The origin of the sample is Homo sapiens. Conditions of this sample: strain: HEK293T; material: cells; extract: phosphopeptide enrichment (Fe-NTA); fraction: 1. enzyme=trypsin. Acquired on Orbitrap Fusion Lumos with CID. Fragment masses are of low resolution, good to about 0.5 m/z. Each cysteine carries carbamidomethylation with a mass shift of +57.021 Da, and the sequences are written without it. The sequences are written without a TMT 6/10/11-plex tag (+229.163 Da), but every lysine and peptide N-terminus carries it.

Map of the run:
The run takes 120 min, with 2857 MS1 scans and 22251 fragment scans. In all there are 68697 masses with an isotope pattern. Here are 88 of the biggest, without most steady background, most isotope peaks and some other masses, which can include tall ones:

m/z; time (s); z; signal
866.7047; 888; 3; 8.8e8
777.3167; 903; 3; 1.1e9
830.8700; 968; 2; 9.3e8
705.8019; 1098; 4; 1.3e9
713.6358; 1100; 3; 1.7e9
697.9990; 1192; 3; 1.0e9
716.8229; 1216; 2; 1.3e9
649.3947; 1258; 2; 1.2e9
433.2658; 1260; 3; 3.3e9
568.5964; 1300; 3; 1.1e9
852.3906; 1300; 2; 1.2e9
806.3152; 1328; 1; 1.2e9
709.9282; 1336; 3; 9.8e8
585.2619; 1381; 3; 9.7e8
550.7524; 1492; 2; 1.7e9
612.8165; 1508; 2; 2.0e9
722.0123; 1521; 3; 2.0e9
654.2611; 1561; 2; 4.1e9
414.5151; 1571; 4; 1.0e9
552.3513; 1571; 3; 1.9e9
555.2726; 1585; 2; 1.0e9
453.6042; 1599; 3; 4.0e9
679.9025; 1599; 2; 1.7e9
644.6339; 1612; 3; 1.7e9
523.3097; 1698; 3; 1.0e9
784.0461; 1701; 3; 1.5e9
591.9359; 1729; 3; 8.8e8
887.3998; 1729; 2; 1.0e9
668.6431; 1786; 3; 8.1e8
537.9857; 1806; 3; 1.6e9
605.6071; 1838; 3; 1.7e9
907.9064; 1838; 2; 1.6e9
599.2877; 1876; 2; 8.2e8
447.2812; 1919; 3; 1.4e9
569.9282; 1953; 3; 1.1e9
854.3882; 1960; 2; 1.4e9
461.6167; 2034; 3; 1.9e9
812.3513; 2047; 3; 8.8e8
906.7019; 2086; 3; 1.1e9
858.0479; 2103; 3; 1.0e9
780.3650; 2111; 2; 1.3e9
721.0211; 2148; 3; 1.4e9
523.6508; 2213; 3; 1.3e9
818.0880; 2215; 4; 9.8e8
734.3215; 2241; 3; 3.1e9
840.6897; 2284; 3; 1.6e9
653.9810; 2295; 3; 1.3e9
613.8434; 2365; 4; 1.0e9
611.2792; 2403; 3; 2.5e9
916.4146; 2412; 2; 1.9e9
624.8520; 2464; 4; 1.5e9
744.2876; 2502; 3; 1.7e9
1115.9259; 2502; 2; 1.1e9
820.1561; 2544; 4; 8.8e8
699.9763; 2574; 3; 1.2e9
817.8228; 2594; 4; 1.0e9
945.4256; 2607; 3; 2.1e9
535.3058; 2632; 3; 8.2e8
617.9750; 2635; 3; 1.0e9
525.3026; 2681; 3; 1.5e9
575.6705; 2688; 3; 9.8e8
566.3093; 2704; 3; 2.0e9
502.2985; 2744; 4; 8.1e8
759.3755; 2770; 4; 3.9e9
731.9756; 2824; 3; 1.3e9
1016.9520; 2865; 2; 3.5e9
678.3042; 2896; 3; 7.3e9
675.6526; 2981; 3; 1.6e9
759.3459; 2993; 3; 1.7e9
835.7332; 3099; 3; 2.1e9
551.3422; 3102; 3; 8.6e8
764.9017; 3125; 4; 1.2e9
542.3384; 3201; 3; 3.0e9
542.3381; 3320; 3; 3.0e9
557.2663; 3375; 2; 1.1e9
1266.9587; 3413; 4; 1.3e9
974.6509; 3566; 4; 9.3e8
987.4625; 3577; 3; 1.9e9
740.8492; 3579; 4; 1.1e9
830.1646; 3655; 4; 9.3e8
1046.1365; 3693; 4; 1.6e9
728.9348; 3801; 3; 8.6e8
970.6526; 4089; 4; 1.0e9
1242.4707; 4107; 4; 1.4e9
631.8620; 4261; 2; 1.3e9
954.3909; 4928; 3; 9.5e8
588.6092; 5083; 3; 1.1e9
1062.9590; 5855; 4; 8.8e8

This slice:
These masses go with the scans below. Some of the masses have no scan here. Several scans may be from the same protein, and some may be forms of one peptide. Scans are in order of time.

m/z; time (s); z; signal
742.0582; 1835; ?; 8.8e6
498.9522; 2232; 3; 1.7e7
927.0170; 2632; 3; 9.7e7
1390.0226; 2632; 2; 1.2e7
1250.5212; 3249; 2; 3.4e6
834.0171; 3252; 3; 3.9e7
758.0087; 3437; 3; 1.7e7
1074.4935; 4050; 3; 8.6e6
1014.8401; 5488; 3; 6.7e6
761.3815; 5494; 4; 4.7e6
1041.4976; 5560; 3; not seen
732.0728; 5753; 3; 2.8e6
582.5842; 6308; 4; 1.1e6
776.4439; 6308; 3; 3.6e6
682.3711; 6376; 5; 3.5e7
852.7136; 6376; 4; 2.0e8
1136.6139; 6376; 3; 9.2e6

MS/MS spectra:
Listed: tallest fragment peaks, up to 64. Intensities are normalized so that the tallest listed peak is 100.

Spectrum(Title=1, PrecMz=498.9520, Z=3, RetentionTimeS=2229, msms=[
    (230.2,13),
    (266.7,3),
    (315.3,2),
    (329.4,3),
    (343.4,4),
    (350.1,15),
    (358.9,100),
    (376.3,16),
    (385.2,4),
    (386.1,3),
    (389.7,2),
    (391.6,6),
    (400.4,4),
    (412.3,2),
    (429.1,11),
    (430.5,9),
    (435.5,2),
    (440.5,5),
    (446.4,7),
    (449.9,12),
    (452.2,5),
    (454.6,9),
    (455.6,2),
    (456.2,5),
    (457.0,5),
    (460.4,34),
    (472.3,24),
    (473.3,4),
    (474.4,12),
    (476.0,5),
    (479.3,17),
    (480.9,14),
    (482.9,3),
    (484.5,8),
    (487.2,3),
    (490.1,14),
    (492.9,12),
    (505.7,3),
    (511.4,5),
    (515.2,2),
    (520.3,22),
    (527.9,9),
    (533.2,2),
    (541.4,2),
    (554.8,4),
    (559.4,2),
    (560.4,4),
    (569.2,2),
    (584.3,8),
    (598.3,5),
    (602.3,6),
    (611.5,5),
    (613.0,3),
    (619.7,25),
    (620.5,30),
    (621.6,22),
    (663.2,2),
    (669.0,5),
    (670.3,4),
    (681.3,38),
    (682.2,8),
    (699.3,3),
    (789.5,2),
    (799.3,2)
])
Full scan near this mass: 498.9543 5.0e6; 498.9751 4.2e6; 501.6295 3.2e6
Fragment assignments: [(315.3, "a1+"), (343.4, "b1+"), (350.1, "y4-H2O++ or y7-H2O+++"), (358.9, "y4++"), (376.3, "y1+"), (400.4, "y5-H3PO4++"), (430.5, "b2+"), (511.4, "b8-H3PO4++"), (560.4, "b8++"), (619.7, "y3+")]
Proposed peptide: LSPAT[+79.9663]PSRK
Estimated probability: 0.98
Protein: ATPase MORC2 (MORC2, Q9Y6X9)

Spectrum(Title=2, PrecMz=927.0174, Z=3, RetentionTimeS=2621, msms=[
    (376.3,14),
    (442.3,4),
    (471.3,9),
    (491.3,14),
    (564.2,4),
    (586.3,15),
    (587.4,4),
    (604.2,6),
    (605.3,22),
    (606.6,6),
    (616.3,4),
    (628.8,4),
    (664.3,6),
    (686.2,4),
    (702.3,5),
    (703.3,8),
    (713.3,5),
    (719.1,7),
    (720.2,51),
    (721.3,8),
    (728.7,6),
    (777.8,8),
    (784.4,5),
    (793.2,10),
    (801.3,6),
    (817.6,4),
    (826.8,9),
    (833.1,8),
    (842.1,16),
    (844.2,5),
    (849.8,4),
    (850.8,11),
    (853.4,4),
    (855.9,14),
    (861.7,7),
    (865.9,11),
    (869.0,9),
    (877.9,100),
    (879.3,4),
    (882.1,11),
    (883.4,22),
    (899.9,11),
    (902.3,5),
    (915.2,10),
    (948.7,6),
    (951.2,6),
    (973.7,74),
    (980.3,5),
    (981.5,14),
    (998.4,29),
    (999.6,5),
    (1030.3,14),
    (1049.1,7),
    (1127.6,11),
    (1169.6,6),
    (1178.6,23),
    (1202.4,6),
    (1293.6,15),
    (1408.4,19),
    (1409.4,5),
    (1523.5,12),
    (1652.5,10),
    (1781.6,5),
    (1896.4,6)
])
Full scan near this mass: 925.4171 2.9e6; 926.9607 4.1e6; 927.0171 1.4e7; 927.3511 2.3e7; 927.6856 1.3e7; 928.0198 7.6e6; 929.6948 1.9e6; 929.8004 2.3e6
Fragment assignments: [(376.3, "y1+"), (442.3, "y5++"), (471.3, "b2+"), (491.3, "y2+"), (564.2, "y7++"), (586.3, "b3+"), (605.3, "y3+"), (628.8, "y8++"), (686.2, "y9++"), (702.3, "y4-H2O+"), (703.3, "y4-NH3+"), (713.3, "b10-H3PO4++"), (720.2, "y4+"), (721.3, "y4+ 13C"), (777.8, "b11-H3PO4++"), (801.3, "y11++"), (826.8, "b11++"), (865.9, "y12++"), (883.4, "y5+"), (899.9, "b13-H3PO4++"), (902.3, "b5-H2O+"), (948.7, "b13++"), (951.2, "b6-H3PO4+"), (981.5, "b14-H3PO4++ or y6-NH3+"), (998.4, "y6+"), (1030.3, "b14++"), (1127.6, "y7+"), (1178.6, "b7+"), (1293.6, "b8+"), (1408.4, "b9+"), (1409.4, "b9+ 13C"), (1523.5, "b10+"), (1652.5, "b11+"), (1781.6, "b12+")]
Proposed peptide: QIDS[+79.9663]S[+79.9663]EEDDDEEDYDNDK
Estimated probability: 0.99
Protein: Chromodomain-helicase-DNA-binding protein 1 (CHD1, O14646)

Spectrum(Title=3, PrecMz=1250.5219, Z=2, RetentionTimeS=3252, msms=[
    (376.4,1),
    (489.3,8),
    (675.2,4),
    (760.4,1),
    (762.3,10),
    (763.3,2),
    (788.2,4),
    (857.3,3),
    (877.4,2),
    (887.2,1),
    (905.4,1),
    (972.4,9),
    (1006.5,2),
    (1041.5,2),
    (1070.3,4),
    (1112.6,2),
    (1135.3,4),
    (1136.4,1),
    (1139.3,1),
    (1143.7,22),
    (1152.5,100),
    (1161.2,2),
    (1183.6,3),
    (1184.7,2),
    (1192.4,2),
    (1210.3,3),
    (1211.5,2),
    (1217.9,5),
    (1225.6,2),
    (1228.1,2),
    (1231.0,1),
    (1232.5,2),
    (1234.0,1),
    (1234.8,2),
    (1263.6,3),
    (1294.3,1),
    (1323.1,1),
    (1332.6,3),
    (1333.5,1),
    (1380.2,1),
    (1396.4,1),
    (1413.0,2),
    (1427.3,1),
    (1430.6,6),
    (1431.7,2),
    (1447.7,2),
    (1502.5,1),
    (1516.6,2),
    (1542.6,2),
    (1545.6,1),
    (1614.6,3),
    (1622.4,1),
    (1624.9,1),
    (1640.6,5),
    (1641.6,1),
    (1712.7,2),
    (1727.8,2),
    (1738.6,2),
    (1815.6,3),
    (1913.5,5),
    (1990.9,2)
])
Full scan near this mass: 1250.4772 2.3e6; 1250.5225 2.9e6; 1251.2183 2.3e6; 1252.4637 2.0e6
Fragment assignments: [(489.3, "y2+"), (762.3, "y5+"), (763.3, "y5+ 13C"), (788.2, "b5+"), (857.3, "b6-H3PO4+"), (877.4, "y6+"), (972.4, "b7-H3PO4+"), (1006.5, "y7+"), (1070.3, "b7+"), (1135.3, "y8+"), (1136.4, "y8+ 13C"), (1139.3, "b8-H3PO4+"), (1192.4, "y9+"), (1210.3, "b9-H3PO4+"), (1211.5, "b9-H3PO4+ 13C"), (1263.6, "y10+"), (1332.6, "y11-H3PO4+"), (1333.5, "y11-H3PO4+ 13C"), (1396.4, "b11-H3PO4+"), (1430.6, "y11+"), (1431.7, "y11+ 13C"), (1447.7, "y12-H3PO4+"), (1614.6, "y13-H3PO4+"), (1640.6, "b13-H3PO4+"), (1641.6, "b13-H3PO4+ 13C"), (1712.7, "y13+"), (1738.6, "b13+"), (1913.5, "b16-H3PO4+")]
Proposed peptide: DSNELS[+79.9663]DS[+79.9663]AGEEDSADLK
Estimated probability: 0.90
Runners-up: DS[+79.9663]NELSDS[+79.9663]AGEEDSADLK (0.05)
These differ only in where the modification sits.
Protein: ATPase MORC2 (MORC2, Q9Y6X9)

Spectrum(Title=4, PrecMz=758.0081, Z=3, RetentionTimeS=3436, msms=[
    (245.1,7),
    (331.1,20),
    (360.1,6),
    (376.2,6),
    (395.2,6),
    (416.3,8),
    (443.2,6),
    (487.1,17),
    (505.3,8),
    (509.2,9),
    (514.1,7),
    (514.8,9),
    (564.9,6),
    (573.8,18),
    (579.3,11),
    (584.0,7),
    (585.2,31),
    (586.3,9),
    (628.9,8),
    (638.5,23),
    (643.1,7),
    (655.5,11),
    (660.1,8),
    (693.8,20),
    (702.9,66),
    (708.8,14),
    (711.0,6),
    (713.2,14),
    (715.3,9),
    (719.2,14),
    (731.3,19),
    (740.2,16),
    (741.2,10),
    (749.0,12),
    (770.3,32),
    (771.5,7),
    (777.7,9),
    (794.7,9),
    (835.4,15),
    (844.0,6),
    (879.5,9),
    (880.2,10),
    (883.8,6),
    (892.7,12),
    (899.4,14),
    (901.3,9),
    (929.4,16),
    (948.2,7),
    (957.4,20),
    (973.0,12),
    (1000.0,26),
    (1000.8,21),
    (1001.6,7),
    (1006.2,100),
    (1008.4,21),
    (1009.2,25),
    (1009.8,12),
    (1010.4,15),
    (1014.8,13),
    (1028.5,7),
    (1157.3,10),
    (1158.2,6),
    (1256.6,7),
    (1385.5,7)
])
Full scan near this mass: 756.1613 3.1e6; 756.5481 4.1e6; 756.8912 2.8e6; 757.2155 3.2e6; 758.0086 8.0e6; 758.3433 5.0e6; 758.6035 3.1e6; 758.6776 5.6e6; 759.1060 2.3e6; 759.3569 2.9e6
Fragment assignments: [(331.1, "y2+"), (395.2, "y6++"), (416.3, "b2+"), (443.2, "y3-NH3+"), (487.1, "b3+"), (509.2, "y8++"), (514.8, "b8-H3PO4++"), (564.9, "y9-H2O++"), (573.8, "y9++"), (579.3, "b9-H3PO4++"), (638.5, "y10++"), (655.5, "b5-H3PO4+"), (693.8, "b11-H3PO4++ or y11-H2O++"), (702.9, "y11++"), (770.3, "b6-H3PO4+"), (844.0, "y13++"), (880.2, "y15-H3PO4++"), (899.4, "b7-H3PO4+"), (901.3, "y7-NH3+"), (1000.8, "b16-H3PO4++"), (1028.5, "b8-H3PO4+"), (1256.6, "b10-H3PO4+"), (1385.5, "b11-H3PO4+")]
Proposed peptide: SVAVS[+79.9663]DEEEVEEEAERR
Estimated probability: 0.99
Protein: ATPase MORC2 (MORC2, Q9Y6X9)

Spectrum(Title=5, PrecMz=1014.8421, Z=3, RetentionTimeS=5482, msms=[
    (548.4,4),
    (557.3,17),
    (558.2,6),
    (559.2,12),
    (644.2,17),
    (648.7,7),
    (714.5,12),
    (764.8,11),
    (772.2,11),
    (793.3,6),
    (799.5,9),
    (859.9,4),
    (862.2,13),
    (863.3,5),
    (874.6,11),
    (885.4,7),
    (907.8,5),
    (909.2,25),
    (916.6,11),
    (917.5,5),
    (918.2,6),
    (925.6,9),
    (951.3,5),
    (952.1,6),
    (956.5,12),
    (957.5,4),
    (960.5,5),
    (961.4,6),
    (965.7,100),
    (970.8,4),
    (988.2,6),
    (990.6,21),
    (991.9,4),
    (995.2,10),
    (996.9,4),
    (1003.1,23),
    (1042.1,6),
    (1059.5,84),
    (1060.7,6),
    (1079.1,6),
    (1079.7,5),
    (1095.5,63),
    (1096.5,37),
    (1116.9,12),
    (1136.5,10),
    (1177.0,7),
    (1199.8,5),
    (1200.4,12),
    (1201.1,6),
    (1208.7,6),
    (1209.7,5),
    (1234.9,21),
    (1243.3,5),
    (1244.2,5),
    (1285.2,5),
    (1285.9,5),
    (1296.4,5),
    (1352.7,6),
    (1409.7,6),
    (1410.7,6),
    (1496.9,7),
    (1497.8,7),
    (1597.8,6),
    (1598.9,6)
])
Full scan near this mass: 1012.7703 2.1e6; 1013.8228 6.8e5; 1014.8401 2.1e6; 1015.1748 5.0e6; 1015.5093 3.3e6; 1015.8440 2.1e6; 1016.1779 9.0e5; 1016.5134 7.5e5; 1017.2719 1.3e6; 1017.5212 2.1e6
Fragment assignments: [(557.3, "y5+"), (558.2, "y5+ 13C"), (559.2, "b3+"), (644.2, "y6+"), (772.2, "y7+"), (793.3, "b5+"), (799.5, "y16++"), (874.6, "b15++"), (885.4, "y8+"), (909.2, "b16-NH3++ or b16-H2O++"), (925.6, "b17-H3PO4++"), (965.7, "b17-H2O++ or b17-NH3++"), (1042.1, "y21++"), (1095.5, "y10+"), (1096.5, "y10+ 13C"), (1116.9, "y22-NH3++ or y22-H2O++"), (1136.5, "b20++"), (1200.4, "b21++"), (1208.7, "y11+"), (1209.7, "y11+ 13C"), (1234.9, "b22-H2O++ or b22-NH3++"), (1243.3, "b23-H3PO4++"), (1352.7, "y13+"), (1409.7, "y14+"), (1410.7, "y14+ 13C"), (1597.8, "y16+"), (1598.9, "y16+ 13C")]
Proposed peptide: NSQPHS[+79.9663]PTSSLTSGGSLPLLQSPPSTR
Estimated probability: 0.80
Runners-up: NSQPHSPTS[+79.9663]SLTSGGSLPLLQSPPSTR (0.05); NSQPHSPTSS[+79.9663]LTSGGSLPLLQSPPSTR (0.05)
These differ only in where the modification sits.
Protein: Angiomotin (AMOT, Q4VCS5)

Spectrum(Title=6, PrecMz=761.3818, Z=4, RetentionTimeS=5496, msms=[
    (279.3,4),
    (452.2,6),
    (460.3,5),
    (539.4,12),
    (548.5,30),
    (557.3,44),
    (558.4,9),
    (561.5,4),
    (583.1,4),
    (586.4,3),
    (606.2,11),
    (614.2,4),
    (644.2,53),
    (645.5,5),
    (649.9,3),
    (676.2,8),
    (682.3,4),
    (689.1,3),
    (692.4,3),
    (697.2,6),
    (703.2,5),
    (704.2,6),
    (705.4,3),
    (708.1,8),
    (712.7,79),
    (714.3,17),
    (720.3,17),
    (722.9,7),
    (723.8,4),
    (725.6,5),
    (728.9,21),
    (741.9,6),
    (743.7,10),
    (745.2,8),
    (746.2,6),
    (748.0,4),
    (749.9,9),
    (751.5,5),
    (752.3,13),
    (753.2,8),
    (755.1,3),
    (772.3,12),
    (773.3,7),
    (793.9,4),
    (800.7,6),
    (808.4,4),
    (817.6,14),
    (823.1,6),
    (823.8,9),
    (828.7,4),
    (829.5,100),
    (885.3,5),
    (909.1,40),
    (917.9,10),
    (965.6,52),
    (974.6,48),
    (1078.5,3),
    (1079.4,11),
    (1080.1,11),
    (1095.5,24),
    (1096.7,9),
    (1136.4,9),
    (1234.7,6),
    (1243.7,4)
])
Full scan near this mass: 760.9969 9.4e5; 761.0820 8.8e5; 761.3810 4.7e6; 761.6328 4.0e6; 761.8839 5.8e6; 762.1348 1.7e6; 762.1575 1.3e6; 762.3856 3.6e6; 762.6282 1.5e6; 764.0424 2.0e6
Fragment assignments: [(279.3, "y5++"), (460.3, "y4+"), (548.5, "y10++"), (557.3, "y5+"), (558.4, "y5+ 13C"), (644.2, "y6+"), (772.3, "y7+"), (773.3, "y7+ 13C"), (817.6, "b13++"), (885.3, "y8+"), (909.1, "b16-H2O++"), (917.9, "b16++"), (965.6, "b17-H2O++"), (974.6, "b17++"), (1078.5, "y10-NH3+"), (1079.4, "b19++"), (1095.5, "y10+"), (1096.7, "y10+ 13C"), (1136.4, "b20++")]
Proposed peptide: NSQPHS[+79.9663]PTSSLTSGGSLPLLQSPPSTR
Estimated probability: 0.50
Runners-up: NSQPHSPTSS[+79.9663]LTSGGSLPLLQSPPSTR (0.10); NSQPHSPTSSLTS[+79.9663]GGSLPLLQSPPSTR (0.05); NS[+79.9663]QPHSPTSSLTSGGSLPLLQSPPSTR (0.05)
These differ only in where the modification sits.
Protein: Angiomotin (AMOT, Q4VCS5), if the peptide is right

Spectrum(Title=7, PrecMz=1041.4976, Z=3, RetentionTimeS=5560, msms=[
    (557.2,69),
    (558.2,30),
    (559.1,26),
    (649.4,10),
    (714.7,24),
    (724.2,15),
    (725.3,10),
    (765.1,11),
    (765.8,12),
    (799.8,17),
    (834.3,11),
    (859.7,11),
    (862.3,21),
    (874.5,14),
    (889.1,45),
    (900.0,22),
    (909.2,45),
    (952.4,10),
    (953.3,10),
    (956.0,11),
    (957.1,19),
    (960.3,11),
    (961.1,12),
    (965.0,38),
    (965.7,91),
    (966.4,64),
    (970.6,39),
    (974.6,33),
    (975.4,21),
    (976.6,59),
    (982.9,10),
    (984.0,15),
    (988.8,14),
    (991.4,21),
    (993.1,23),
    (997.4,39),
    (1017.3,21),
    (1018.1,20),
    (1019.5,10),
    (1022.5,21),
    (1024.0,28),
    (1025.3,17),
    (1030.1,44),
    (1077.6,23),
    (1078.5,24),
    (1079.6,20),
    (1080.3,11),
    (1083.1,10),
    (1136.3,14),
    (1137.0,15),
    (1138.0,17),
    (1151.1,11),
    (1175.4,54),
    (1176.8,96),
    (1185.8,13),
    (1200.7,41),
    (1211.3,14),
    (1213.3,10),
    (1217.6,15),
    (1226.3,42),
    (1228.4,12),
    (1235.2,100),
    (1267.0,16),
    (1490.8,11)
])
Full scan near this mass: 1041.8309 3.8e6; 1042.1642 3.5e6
Fragment assignments: [(557.2, "y5+"), (558.2, "y5+ 13C"), (724.2, "y6+"), (834.3, "y7-H2O+"), (862.3, "b6-H3PO4+"), (874.5, "b15++"), (960.3, "b6+"), (974.6, "b17++"), (982.9, "y19++"), (1077.6, "y10-H3PO4+"), (1078.5, "y9+"), (1136.3, "b20++"), (1151.1, "b21-H3PO4++"), (1175.4, "y10+"), (1228.4, "b9-NH3+")]
Proposed peptide: NSQPHS[+79.9663]PTSSLTSGGSLPLLQS[+79.9663]PPSTR
Estimated probability: 0.50
Runners-up: NSQPHSPTSSLTS[+79.9663]GGSLPLLQS[+79.9663]PPSTR (0.10); NSQPHSPTSS[+79.9663]LTSGGSLPLLQS[+79.9663]PPSTR (0.05); NSQPHSPTS[+79.9663]SLTSGGSLPLLQS[+79.9663]PPSTR (0.05)
These differ only in where the modification sits.
Protein: Angiomotin (AMOT, Q4VCS5), if the peptide is right

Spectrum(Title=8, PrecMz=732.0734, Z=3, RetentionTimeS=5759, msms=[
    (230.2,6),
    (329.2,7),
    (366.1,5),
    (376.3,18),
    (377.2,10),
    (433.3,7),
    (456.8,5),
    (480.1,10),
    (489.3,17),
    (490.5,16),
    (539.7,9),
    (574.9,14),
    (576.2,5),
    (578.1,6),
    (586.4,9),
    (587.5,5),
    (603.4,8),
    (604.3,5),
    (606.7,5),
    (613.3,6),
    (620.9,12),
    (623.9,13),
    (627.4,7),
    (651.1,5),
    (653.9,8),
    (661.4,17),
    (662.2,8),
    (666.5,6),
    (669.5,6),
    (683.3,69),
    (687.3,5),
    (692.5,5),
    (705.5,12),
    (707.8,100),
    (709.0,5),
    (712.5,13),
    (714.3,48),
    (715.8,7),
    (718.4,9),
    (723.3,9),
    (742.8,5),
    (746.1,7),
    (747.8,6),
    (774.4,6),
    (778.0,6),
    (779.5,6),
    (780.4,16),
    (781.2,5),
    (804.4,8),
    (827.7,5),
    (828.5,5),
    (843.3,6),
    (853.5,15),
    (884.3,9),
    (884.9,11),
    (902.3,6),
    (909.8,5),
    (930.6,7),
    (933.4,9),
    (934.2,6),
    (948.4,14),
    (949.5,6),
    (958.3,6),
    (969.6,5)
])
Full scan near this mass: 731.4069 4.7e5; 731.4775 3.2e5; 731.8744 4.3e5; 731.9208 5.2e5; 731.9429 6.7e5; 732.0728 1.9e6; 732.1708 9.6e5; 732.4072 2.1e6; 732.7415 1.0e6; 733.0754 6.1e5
Fragment assignments: [(329.2, "b1+"), (376.3, "y1+"), (489.3, "y2+"), (539.7, "y7++"), (586.4, "y3-H2O+"), (587.5, "y3-H2O+ 13C"), (623.9, "y9++"), (627.4, "b11++"), (661.4, "y4+"), (662.2, "y4+ 13C"), (687.3, "y12-H3PO4++"), (705.5, "b5-H2O+"), (707.8, "y11++"), (718.4, "b13-H3PO4++"), (723.3, "b5+"), (774.4, "y5+"), (779.5, "y14-H3PO4++"), (780.4, "b6+"), (781.2, "b6+ 13C"), (804.4, "b15-H3PO4++"), (828.5, "y14++"), (843.3, "y6-H3PO4+"), (853.5, "b15++"), (884.9, "y15++"), (933.4, "y16++"), (948.4, "b8+"), (949.5, "b8+ 13C")]
Proposed peptide: VPLPSGPAPAHS[+79.9663]LGDLK
Estimated probability: 0.99
Protein: Protein ENTREP3 (ENTREP3, P81408)

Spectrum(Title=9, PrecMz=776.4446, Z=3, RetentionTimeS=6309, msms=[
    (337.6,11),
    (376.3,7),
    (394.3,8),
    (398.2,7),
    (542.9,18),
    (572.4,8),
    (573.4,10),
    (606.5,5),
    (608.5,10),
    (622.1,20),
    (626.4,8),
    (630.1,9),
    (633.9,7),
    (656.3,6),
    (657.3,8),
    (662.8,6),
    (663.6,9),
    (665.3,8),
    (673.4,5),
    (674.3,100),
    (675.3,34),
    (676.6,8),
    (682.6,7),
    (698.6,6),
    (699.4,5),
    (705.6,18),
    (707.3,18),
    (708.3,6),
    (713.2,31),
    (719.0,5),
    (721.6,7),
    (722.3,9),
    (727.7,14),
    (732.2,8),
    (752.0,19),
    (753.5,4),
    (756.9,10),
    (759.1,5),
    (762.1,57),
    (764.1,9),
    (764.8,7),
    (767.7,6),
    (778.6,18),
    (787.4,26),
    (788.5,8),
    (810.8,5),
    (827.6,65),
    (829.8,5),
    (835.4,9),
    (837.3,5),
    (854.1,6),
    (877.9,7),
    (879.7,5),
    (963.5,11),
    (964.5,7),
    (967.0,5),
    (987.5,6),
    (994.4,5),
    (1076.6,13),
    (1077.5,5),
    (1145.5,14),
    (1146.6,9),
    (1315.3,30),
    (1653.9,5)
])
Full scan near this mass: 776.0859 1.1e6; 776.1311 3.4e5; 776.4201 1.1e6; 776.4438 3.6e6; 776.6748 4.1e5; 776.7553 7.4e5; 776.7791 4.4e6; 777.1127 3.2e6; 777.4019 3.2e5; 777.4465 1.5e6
Fragment assignments: [(337.6, "y4++"), (376.3, "y1+"), (394.3, "y5++"), (398.2, "b2+"), (542.9, "y8++"), (573.4, "b9-H3PO4++"), (608.5, "b4+"), (622.1, "b10-H3PO4++ or b9++"), (626.4, "y9++"), (633.9, "y10-H3PO4++"), (656.3, "y4-H2O+"), (657.3, "y4-NH3+"), (665.3, "b11-H3PO4++"), (674.3, "y4+"), (675.3, "y4+ 13C"), (707.3, "b5+"), (708.3, "b5+ 13C"), (722.3, "b12-H3PO4++"), (762.1, "b12-H2O++ or y12-H3PO4++"), (778.6, "b13-H3PO4++"), (787.4, "y5+"), (788.5, "y5+ 13C"), (810.8, "y12++"), (827.6, "b13++"), (835.4, "b6+"), (963.5, "b7+"), (964.5, "b7+ 13C"), (987.5, "y7+"), (1076.6, "b8+"), (1077.5, "b8+ 13C"), (1653.9, "b13+")]
Proposed peptide: PAPLVQQLS[+79.9663]PSLLPNSK
Estimated probability: 0.99
Protein: ATPase MORC2 (MORC2, Q9Y6X9)

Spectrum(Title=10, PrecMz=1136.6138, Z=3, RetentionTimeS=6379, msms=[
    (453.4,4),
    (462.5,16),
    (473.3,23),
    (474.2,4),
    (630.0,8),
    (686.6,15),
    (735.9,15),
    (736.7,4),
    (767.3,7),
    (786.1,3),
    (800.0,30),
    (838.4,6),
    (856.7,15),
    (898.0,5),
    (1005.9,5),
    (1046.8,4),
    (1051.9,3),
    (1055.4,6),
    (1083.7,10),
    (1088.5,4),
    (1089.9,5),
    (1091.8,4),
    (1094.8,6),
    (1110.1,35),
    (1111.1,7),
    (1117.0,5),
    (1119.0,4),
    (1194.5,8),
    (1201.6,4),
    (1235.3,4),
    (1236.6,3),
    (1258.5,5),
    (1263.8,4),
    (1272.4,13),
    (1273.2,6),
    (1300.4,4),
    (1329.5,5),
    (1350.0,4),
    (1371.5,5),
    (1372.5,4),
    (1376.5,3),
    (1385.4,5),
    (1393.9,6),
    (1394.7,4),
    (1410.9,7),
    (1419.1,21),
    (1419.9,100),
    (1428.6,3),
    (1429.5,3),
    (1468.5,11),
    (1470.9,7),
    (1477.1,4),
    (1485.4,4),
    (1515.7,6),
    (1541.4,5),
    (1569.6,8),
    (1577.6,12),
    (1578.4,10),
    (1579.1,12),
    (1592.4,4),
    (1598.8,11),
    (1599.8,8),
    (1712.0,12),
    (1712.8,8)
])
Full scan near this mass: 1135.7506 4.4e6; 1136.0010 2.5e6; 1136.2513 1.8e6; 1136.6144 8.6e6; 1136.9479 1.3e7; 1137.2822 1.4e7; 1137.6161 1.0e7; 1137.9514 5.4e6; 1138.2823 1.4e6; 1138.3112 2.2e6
Fragment assignments: [(462.5, "y7-H3PO4++"), (473.3, "y2+"), (474.2, "y2+ 13C"), (630.0, "b8++"), (686.6, "b9++ or y11-H3PO4++"), (735.9, "b10++ or y11++"), (767.3, "y6-H3PO4+"), (800.0, "b11++"), (838.4, "b5+"), (856.7, "y15-H3PO4++ or y14++"), (898.0, "b13++"), (1194.5, "b19++"), (1201.6, "y9-H3PO4+"), (1236.6, "y21-H3PO4++"), (1258.5, "b8+"), (1272.4, "b20++"), (1419.1, "b24-H3PO4++"), (1468.5, "b24++"), (1470.9, "b10+"), (1477.1, "y24++"), (1515.7, "y13-H3PO4+"), (1598.8, "b11+"), (1599.8, "b11+ 13C"), (1712.0, "y15-H3PO4+")]
Proposed peptide: LIRPEYAWIVQPVSGAVYDRPGAS[+79.9663]PK
Estimated probability: 0.98
Protein: Nuclear pore complex protein Nup160 (NUP160, Q12769)

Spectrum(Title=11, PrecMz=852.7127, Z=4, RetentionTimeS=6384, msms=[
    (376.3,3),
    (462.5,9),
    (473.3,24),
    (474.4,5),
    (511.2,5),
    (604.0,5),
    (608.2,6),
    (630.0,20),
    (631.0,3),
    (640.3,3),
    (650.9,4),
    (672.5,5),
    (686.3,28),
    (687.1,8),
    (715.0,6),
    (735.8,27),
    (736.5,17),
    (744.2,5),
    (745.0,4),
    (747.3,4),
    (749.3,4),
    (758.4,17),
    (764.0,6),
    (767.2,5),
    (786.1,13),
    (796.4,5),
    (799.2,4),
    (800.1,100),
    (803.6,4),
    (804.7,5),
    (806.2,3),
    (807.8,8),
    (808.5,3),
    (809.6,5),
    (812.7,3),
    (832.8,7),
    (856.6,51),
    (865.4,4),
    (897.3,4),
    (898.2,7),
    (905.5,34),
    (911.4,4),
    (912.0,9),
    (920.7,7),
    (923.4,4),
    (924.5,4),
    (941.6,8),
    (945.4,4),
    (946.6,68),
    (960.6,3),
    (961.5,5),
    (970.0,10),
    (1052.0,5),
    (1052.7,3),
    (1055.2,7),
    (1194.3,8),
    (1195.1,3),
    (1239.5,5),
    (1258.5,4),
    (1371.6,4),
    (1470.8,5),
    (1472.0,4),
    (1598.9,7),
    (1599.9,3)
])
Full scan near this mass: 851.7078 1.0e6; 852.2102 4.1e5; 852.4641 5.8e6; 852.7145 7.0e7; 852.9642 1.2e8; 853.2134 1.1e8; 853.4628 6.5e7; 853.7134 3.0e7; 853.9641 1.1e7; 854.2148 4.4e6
The same neutral mass as scan 10, in a different charge state and at about the same time. Shared peaks include scan 10's b8+, b8++, b10+, b11+, b11++, b13++, b19++ and y2+.
Fragment assignments: [(376.3, "y1+"), (462.5, "y7-H3PO4++"), (473.3, "y2+"), (474.4, "y2+ 13C"), (630.0, "b8++"), (640.3, "y3+"), (686.3, "b9++ or y11-H3PO4++"), (715.0, "y12-H3PO4++"), (735.8, "b10++ or y11++"), (758.4, "y13-H3PO4++"), (764.0, "y12++"), (800.1, "b11++"), (807.8, "y13++"), (856.6, "y15-H3PO4++ or y14++"), (865.4, "y6+"), (898.2, "b13++"), (905.5, "y15++"), (920.7, "y16-H3PO4++"), (923.4, "y7-H3PO4+"), (941.6, "b14++"), (946.6, "b24-H3PO4+++"), (1055.2, "b17++"), (1194.3, "b19++"), (1258.5, "b8+"), (1470.8, "b10+"), (1472.0, "b10+ 13C"), (1598.9, "b11+"), (1599.9, "b11+ 13C")]
Proposed peptide: LIRPEYAWIVQPVSGAVYDRPGAS[+79.9663]PK
Estimated probability: 0.99
Protein: Nuclear pore complex protein Nup160 (NUP160, Q12769)

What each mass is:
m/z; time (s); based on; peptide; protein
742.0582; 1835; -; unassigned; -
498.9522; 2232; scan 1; LSPAT[+79.9663]PSRK; MORC2
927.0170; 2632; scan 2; QIDS[+79.9663]S[+79.9663]EEDDDEEDYDNDK; CHD1
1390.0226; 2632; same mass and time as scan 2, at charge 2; QIDS[+79.9663]S[+79.9663]EEDDDEEDYDNDK; CHD1
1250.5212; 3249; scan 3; DSNELS[+79.9663]DS[+79.9663]AGEEDSADLK (site uncertain); MORC2
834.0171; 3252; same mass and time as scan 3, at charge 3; DSNELS[+79.9663]DS[+79.9663]AGEEDSADLK (site uncertain); MORC2
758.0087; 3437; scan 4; SVAVS[+79.9663]DEEEVEEEAERR; MORC2
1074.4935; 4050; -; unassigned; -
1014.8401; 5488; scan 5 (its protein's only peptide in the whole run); NSQPHS[+79.9663]PTSSLTSGGSLPLLQSPPSTR (site uncertain); AMOT (rests on one peptide)
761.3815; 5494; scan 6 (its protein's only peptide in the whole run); NSQPHS[+79.9663]PTSSLTSGGSLPLLQSPPSTR (only a guess); AMOT, if the peptide is right (rests on one peptide)
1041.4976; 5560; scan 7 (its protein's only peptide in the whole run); NSQPHS[+79.9663]PTSSLTSGGSLPLLQS[+79.9663]PPSTR (uncertain); AMOT, if the peptide is right (rests on one peptide)
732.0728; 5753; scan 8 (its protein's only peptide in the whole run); VPLPSGPAPAHS[+79.9663]LGDLK; ENTREP3 (rests on one peptide)
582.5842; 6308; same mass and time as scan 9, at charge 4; PAPLVQQLS[+79.9663]PSLLPNSK; MORC2
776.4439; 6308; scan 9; PAPLVQQLS[+79.9663]PSLLPNSK; MORC2
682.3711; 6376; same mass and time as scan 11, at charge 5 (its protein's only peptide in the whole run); LIRPEYAWIVQPVSGAVYDRPGAS[+79.9663]PK; NUP160 (rests on one peptide)
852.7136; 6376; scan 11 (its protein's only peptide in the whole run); LIRPEYAWIVQPVSGAVYDRPGAS[+79.9663]PK; NUP160 (rests on one peptide)
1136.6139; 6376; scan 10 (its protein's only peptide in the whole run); LIRPEYAWIVQPVSGAVYDRPGAS[+79.9663]PK; NUP160 (rests on one peptide)

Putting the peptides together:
- Scans 1, 3, 4 and 9: 4 peptides of ATPase MORC2 (MORC2, Q9Y6X9). These scans cover residues 688-704, 729-737, 739-755 and 772-789 of its 1032 residues.